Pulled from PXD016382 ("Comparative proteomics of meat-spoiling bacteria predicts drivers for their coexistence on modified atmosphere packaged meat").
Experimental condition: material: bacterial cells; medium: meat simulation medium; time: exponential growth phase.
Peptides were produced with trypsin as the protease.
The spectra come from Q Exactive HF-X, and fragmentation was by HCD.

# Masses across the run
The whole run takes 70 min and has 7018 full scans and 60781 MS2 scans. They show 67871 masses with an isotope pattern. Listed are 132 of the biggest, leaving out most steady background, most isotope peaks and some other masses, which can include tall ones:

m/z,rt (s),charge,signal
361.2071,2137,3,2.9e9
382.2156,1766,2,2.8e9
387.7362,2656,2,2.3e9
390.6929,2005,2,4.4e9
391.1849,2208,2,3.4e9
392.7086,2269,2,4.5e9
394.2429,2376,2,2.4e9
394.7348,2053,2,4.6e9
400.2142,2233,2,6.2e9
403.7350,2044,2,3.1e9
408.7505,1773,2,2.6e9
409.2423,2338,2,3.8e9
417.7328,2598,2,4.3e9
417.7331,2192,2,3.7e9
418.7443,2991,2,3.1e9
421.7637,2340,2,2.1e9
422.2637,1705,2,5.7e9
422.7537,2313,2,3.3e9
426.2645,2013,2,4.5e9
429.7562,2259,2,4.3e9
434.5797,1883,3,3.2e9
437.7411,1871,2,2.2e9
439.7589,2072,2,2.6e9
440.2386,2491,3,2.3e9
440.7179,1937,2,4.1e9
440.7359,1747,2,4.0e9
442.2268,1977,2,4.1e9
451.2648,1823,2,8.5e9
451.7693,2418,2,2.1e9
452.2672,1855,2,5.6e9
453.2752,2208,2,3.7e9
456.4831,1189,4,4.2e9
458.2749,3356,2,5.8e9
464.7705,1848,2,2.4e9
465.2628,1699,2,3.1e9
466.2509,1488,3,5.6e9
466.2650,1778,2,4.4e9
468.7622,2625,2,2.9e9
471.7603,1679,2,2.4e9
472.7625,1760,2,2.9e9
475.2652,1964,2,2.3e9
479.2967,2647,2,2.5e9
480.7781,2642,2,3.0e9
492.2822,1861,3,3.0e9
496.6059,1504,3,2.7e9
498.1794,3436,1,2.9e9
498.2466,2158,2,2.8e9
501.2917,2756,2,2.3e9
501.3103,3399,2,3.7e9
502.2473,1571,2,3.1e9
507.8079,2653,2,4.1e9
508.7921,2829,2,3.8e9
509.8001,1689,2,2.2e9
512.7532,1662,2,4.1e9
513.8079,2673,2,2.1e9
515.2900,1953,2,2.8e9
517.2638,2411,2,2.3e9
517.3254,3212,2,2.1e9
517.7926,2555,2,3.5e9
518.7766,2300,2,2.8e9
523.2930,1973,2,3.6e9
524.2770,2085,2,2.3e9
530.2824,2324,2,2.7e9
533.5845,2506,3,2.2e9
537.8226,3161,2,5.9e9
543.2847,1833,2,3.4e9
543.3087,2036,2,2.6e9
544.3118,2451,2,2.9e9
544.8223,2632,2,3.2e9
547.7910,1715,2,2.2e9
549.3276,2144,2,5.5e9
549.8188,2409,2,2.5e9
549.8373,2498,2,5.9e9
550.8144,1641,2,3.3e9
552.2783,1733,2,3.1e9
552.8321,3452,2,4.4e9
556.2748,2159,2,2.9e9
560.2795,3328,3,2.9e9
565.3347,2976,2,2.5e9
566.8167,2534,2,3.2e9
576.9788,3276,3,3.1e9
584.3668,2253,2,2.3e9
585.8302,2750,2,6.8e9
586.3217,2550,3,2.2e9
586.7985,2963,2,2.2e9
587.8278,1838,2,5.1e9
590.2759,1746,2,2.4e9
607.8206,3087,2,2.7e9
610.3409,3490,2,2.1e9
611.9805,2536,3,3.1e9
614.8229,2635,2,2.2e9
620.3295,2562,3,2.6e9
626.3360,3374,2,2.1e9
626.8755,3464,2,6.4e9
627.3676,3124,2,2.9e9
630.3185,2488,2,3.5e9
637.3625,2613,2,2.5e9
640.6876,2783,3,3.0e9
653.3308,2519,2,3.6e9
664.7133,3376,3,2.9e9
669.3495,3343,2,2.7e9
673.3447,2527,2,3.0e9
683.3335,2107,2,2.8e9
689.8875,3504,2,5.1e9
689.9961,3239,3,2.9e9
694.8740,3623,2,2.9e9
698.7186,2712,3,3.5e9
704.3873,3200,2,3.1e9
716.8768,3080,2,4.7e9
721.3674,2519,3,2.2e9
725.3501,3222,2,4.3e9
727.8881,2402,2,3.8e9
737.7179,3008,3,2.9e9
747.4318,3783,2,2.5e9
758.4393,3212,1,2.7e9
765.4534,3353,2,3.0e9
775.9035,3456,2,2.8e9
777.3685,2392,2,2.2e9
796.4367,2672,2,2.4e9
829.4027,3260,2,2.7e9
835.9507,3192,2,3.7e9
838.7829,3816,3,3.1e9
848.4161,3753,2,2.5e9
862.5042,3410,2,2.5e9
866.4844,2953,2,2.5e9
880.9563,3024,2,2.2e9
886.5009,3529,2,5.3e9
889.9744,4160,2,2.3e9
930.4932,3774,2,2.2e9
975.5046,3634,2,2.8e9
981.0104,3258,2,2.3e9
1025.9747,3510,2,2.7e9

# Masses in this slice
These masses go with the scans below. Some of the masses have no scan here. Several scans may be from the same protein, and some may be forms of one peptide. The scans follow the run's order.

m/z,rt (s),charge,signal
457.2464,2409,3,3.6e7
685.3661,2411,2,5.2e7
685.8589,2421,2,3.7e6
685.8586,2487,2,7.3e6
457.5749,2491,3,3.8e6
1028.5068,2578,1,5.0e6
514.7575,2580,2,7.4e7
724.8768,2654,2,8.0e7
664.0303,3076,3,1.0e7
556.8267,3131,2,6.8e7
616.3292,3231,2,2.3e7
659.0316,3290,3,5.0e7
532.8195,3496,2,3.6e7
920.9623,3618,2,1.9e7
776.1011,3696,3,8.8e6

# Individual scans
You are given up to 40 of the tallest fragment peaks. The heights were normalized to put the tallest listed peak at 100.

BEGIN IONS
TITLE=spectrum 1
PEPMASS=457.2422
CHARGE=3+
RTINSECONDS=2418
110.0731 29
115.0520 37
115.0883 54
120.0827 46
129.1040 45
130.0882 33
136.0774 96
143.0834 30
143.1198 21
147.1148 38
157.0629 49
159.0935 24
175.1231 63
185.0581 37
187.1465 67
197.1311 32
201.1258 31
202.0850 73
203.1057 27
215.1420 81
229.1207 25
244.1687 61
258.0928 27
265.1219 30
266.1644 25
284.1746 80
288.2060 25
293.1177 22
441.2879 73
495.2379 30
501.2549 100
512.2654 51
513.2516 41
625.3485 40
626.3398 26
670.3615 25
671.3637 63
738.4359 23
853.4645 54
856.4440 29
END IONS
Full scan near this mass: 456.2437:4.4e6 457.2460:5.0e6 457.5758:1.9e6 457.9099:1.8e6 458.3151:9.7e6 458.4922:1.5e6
Annotated peaks:
m/z 110.0731: imm(H)
m/z 129.1040: y1-H2O
m/z 130.0882: y1-NH3
m/z 147.1148: y1
m/z 185.0581: b2-NH3
m/z 202.0850: b2
m/z 266.1644: y2-H2O
m/z 284.1746: y2
m/z 495.2379: y4-NH3
m/z 512.2654: y4
m/z 625.3485: y5
m/z 738.4359: y6
m/z 853.4645: y7
Possible peptides:
* SNTTIDLLNNHK, 0.90

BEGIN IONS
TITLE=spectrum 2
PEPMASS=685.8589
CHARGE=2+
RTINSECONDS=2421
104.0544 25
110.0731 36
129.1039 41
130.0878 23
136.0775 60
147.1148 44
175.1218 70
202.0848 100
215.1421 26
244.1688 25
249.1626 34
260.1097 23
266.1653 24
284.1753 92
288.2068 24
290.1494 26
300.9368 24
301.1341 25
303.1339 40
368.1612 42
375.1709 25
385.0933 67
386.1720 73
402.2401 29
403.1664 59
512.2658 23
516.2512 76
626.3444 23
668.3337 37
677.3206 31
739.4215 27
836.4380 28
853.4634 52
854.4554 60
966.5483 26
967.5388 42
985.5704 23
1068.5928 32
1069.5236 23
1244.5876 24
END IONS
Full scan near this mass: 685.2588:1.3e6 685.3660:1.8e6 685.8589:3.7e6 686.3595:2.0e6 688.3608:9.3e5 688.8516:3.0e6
Against scan 1, the neutral mass is about 1.00 Da heavier. The peaks in common include scan 1's b2, y1 and y2. Moved by the same mass: that scan's y6 to 739.4215, y7 to 854.4554.
Annotated peaks:
m/z 110.0731: imm(H)
m/z 129.1039: y1-H2O
m/z 130.0878: y1-NH3
m/z 147.1148: y1
m/z 202.0848: b2
m/z 266.1653: y2-H2O
m/z 284.1753: y2
m/z 303.1339: b3
m/z 386.1720: b4-H2O
m/z 739.4215: y6
m/z 836.4380: y7-H2O
m/z 854.4554: y7
m/z 967.5388: y8
m/z 1069.5236: b10-H2O
Possible peptides:
* SNTTIDLLNN[Deamidated]HK, 0.75
* SNTTIDLLN[Deamidated]NHK, 0.10
The doubt is over which residue is modified.

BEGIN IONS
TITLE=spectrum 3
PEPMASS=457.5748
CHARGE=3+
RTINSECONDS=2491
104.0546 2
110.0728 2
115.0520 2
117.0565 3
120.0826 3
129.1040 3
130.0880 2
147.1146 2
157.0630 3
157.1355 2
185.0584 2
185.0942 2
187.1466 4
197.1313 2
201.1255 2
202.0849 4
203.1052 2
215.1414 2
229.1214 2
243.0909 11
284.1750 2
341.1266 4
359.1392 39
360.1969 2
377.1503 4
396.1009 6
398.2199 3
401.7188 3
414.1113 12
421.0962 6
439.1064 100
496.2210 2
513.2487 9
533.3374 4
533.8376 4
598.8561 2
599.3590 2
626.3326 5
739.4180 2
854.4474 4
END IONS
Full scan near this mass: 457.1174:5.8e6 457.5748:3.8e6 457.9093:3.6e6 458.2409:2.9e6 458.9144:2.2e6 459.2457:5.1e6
Compared with scan 1, the neutral mass is about 1.00 Da heavier. The peaks in common include that scan's b2, y1 and y2. Moved by the same mass: scan 1's y5 to 626.3326, y6 to 739.4180, y7 to 854.4474.
Annotated peaks:
m/z 110.0728: imm(H)
m/z 129.1040: y1-H2O
m/z 130.0880: y1-NH3
m/z 147.1146: y1
m/z 185.0584: b2-NH3
m/z 202.0849: b2
m/z 284.1750: y2
m/z 398.2199: y3
m/z 496.2210: y4-NH3
m/z 513.2487: y4
m/z 626.3326: y5
m/z 739.4180: y6
m/z 854.4474: y7
Possible peptides:
* SNTTIDLLN[Deamidated]NHK, 0.85

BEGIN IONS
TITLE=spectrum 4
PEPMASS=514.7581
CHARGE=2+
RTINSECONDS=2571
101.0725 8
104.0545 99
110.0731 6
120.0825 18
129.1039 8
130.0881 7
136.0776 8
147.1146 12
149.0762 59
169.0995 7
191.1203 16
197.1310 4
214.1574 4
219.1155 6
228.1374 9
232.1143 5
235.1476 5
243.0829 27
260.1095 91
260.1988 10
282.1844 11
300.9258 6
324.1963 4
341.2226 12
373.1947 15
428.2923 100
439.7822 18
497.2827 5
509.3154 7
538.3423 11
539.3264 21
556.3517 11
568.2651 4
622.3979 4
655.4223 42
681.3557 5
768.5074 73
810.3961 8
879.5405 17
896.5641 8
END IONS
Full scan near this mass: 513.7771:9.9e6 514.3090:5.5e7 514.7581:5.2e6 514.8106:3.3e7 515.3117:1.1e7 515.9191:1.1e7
Annotated peaks:
m/z 120.0825: imm(F)
m/z 129.1039: y1-H2O
m/z 130.0881: y1-NH3
m/z 136.0776: imm(Y)
m/z 147.1146: y1
m/z 191.1203: a2
m/z 219.1155: b2
m/z 568.2651: y4
m/z 681.3557: y5
m/z 810.3961: y6
Possible peptides:
* AFELYEEK, 0.90
Probable second peptide in the scan: MQIVQPALK [z=2] - b2 260.1095, y2 260.1988, b3 373.1947, y4 428.2923, y5 556.3517, y6 655.4223, y7 768.5074, y8 896.5641

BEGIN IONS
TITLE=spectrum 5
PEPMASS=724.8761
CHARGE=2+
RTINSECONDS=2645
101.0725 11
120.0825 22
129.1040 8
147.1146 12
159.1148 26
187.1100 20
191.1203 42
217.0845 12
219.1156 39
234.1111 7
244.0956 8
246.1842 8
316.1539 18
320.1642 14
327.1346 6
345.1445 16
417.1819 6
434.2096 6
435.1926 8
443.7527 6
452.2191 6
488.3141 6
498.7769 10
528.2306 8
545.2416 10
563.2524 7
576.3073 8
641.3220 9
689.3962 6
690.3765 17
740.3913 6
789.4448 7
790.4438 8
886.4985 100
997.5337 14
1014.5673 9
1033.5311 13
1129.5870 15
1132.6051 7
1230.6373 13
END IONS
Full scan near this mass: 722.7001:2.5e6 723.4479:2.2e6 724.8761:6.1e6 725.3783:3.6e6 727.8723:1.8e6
Annotated peaks:
m/z 101.0725: imm(Q)
m/z 120.0825: imm(F)
m/z 129.1040: y1-H2O
m/z 147.1146: y1
m/z 159.1148: internal VS-CO
m/z 187.1100: internal VS
m/z 191.1203: a2
m/z 217.0845: internal TD
m/z 219.1156: b2
m/z 244.0956: internal DQ
m/z 246.1842: y2
m/z 320.1642: b3
m/z 327.1346: internal TDQ-H2O
m/z 345.1445: internal TDQ
m/z 417.1819: b4-H2O
m/z 435.1926: b4
m/z 443.7527: y8(2+)
m/z 488.3141: y4
m/z 498.7769: y9-H2O(2+)
m/z 545.2416: b5-H2O
m/z 563.2524: b5
m/z 641.3220: internal PVSDEI
m/z 690.3765: y6
m/z 789.4448: y7
m/z 886.4985: y8
m/z 997.5337: y9-NH3
m/z 1014.5673: y9
m/z 1129.5870: y10
m/z 1230.6373: y11
Possible peptides:
* AFTDQPVSDEIVK, 0.99

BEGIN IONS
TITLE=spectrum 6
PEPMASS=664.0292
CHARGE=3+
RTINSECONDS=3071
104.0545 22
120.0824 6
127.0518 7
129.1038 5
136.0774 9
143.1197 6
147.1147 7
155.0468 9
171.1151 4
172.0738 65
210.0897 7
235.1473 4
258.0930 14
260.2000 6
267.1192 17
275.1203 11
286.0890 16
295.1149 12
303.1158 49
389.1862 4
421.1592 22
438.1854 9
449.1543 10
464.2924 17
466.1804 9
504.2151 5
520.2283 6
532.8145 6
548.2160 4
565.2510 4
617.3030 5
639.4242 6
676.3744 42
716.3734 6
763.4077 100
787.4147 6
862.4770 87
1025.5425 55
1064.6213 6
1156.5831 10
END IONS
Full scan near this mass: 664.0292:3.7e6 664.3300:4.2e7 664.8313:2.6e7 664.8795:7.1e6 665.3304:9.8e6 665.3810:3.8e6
Annotated peaks:
m/z 104.0545: imm(M)
m/z 120.0824: imm(F)
m/z 129.1038: y1-H2O
m/z 136.0774: imm(Y)
m/z 143.1197: a2
m/z 147.1147: y1
m/z 171.1151: b2
m/z 532.8145: y10(2+)
m/z 639.4242: y6
m/z 1064.6213: y10
Possible peptides:
* AVMGFSIGYPAQEPGIKPK, 0.30
* AVM[Oxidation]GFSIGFPAQEPGIKPK, 0.30
Different peptides fit this precursor.
Probable second peptide in the scan: GNMYVSPDGFLK [z=2] - b2 172.0738, y2 260.2000, b3 303.1158, y4 464.2924, b4 466.1804, b5 565.2510, y6 676.3744, y7 763.4077, y8 862.4770, y9 1025.5425, y10 1156.5831

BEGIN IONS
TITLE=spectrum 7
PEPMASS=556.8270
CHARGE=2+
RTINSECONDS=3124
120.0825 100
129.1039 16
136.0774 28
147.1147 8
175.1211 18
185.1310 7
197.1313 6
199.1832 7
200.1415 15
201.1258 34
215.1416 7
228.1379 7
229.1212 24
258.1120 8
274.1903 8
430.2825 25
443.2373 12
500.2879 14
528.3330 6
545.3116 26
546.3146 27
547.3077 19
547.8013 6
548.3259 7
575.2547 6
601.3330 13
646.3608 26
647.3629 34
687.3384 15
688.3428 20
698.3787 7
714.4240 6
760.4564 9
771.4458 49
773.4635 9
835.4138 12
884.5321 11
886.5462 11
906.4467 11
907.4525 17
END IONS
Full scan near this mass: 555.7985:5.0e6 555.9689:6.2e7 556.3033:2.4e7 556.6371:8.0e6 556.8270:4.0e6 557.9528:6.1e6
Annotated peaks:
m/z 175.1211: y1
m/z 201.1258: a2
m/z 229.1212: b2
m/z 274.1903: y2
m/z 500.2879: y4
m/z 601.3330: y5
m/z 714.4240: y6
m/z 771.4458: y7
m/z 884.5321: y8
Possible peptides:
* DLIGLTPEVR, 0.99

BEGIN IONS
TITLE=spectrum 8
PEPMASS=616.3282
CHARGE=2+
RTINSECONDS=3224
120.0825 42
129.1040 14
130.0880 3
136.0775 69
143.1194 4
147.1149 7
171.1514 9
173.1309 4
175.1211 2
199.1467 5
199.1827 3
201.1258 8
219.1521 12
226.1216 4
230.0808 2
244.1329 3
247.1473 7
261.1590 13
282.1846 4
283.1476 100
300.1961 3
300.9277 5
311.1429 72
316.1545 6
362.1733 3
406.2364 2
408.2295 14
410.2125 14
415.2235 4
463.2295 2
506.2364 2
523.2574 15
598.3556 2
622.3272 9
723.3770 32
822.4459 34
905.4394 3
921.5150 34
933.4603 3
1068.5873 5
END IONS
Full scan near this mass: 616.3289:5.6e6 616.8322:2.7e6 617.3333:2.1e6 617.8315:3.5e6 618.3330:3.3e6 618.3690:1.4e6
Annotated peaks:
m/z 120.0825: imm(F)
m/z 129.1040: y1-H2O
m/z 130.0880: y1-NH3
m/z 136.0775: imm(Y)
m/z 147.1149: y1
m/z 171.1514: internal VV-CO
m/z 173.1309: internal VT-CO
m/z 199.1467: internal VV
m/z 201.1258: internal VT
m/z 219.1521: internal FV-CO
m/z 244.1329: y2-NH3
m/z 247.1473: internal FV
m/z 261.1590: y2
m/z 282.1846: internal VVT-H2O
m/z 283.1476: a2
m/z 300.1961: internal VVT
m/z 311.1429: b2
m/z 316.1545: internal TVD
m/z 362.1733: internal VDF
m/z 408.2295: y3
m/z 410.2125: b3
m/z 415.2235: internal VTVD
m/z 506.2364: y4-NH3
m/z 523.2574: y4
m/z 622.3272: y5
m/z 723.3770: y6
m/z 822.4459: y7
m/z 921.5150: y8
m/z 1068.5873: y9
Possible peptides:
* YFVVTVDFNK, 0.99

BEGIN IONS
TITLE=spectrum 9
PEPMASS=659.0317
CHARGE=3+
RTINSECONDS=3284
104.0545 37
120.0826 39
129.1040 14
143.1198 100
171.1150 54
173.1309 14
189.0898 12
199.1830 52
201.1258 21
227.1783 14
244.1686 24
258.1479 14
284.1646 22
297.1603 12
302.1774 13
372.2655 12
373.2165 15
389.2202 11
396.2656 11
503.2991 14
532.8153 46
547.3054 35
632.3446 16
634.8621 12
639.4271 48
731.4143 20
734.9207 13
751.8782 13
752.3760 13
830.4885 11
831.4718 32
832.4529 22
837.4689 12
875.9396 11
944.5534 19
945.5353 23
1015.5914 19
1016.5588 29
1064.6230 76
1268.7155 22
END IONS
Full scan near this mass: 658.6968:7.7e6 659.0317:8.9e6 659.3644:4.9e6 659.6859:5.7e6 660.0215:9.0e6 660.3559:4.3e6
Annotated peaks:
m/z 104.0545: imm(M)
m/z 120.0826: imm(F)
m/z 129.1040: y1-H2O
m/z 143.1198: a2
m/z 171.1150: b2
m/z 173.1309: internal SI-CO
m/z 201.1258: internal SI
m/z 244.1686: y2
m/z 258.1479: internal SIG
m/z 297.1603: internal PAQ
m/z 372.2655: y3
m/z 396.2656: internal PGIK
m/z 532.8153: y10(2+)
m/z 634.8621: y12(2+)
m/z 639.4271: y6
m/z 734.9207: y14(2+)
m/z 1064.6230: y10
m/z 1268.7155: y12
Possible peptides:
* AVMGFSIGFPAQEPGIKPK with an M+1 precursor, 0.90

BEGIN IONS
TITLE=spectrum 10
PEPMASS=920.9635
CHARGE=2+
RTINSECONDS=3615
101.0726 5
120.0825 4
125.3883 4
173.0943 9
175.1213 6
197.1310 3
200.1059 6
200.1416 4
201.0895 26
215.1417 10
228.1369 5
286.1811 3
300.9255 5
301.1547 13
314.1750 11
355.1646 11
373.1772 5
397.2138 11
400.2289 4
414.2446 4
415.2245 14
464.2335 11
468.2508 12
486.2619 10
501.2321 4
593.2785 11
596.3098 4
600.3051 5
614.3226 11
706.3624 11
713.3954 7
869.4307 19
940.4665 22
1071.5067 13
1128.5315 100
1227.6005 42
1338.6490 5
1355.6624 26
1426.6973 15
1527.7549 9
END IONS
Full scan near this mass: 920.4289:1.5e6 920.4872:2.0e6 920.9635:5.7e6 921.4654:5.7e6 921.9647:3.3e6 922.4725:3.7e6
Annotated peaks:
m/z 101.0726: imm(Q)
m/z 173.0943: a2
m/z 175.1213: y1
m/z 197.1310: internal IT-H2O
m/z 200.1059: internal AQ
m/z 200.1416: internal QV-CO
m/z 201.0895: b2
m/z 215.1417: internal IT
m/z 228.1369: internal QV
m/z 286.1811: a3
m/z 301.1547: internal TAQ
m/z 314.1750: b3
m/z 397.2138: b4-H2O
m/z 415.2245: b4
m/z 464.2335: y4
m/z 468.2508: b5-H2O
m/z 486.2619: b5
m/z 593.2785: y5
m/z 596.3098: b6-H2O
m/z 614.3226: b6
m/z 706.3624: y6
m/z 713.3954: b7
m/z 869.4307: y7
m/z 940.4665: y8
m/z 1071.5067: y9
m/z 1128.5315: y10
m/z 1227.6005: y11
m/z 1355.6624: y12
m/z 1426.6973: y13
m/z 1527.7549: y14
Possible peptides:
* AEITAQVGMAYIESAMR, 0.99

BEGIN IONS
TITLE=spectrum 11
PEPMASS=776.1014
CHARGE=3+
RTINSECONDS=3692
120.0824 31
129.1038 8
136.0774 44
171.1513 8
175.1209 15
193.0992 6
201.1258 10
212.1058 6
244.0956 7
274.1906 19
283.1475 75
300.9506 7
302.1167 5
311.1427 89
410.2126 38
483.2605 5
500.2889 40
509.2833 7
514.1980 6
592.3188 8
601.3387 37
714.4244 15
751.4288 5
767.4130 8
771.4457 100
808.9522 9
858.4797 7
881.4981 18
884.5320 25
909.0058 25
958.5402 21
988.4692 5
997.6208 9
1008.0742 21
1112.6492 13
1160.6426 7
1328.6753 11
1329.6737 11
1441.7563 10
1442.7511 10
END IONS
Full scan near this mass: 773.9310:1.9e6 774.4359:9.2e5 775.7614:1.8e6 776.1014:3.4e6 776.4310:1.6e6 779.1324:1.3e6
Annotated peaks:
m/z 120.0824: imm(F)
m/z 136.0774: imm(Y)
m/z 175.1209: y1
m/z 201.1258: internal VT
m/z 274.1906: y2
m/z 283.1475: a2
m/z 311.1427: b2
m/z 410.2126: b3
m/z 483.2605: y4-NH3
m/z 500.2889: y4
m/z 509.2833: b4
m/z 592.3188: b5-H2O
m/z 601.3387: y5
m/z 714.4244: y6
m/z 751.4288: y13(2+)
m/z 771.4457: y7
m/z 808.9522: y14(2+)
m/z 858.4797: y15(2+)
m/z 884.5320: y8
m/z 909.0058: y16(2+)
m/z 958.5402: y17(2+)
m/z 997.6208: y9
m/z 1008.0742: y18(2+)
m/z 1112.6492: y10
m/z 1328.6753: b11
m/z 1329.6737: b11 M+1
m/z 1441.7563: b12
m/z 1442.7511: b12 M+1
Possible peptides:
* YFVVTVDFNKDLIGLTPEVR with an M+1 precursor, 0.99

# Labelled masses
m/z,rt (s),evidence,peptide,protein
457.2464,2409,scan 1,SNTTIDLLNNHK,Nitroreductase family protein (A0AB35G242)
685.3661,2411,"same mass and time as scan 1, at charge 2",SNTTIDLLNNHK,Nitroreductase family protein (A0AB35G242)
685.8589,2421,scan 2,SNTTIDLLNN[Deamidated]HK (site uncertain),Nitroreductase family protein (A0AB35G242)
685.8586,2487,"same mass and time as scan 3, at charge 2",SNTTIDLLN[Deamidated]NHK,Nitroreductase family protein (A0AB35G242)
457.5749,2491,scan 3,SNTTIDLLN[Deamidated]NHK,Nitroreductase family protein (A0AB35G242)
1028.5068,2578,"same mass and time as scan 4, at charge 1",AFELYEEK,Nitroreductase family protein (A0AB35G242)
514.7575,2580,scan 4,AFELYEEK,Nitroreductase family protein (A0AB35G242)
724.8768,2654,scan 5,AFTDQPVSDEIVK,Nitroreductase family protein (A0AB35G242)
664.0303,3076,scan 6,AVMGFSIGYPAQEPGIKPK (only a guess),-
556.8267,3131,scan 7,DLIGLTPEVR,Nitroreductase family protein (A0AB35G242)
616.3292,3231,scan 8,YFVVTVDFNK,Nitroreductase family protein (A0AB35G242)
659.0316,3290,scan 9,AVMGFSIGFPAQEPGIKPK with an M+1 precursor,Nitroreductase family protein (A0AB35G242)
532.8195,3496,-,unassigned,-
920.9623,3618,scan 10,AEITAQVGMAYIESAMR,Nitroreductase family protein (A0AB35G242)
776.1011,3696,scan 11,YFVVTVDFNKDLIGLTPEVR with an M+1 precursor,Nitroreductase family protein (A0AB35G242)

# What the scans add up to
- Scans 1, 2, 3, 4, 5, 7, 8, 9, 10 and 11: 8 peptides of Nitroreductase family protein (KII88_08995, A0AB35G242). These scans cover residues 2-13, 17-29, 59-95, 142-149 and 158-176 of its 246 residues.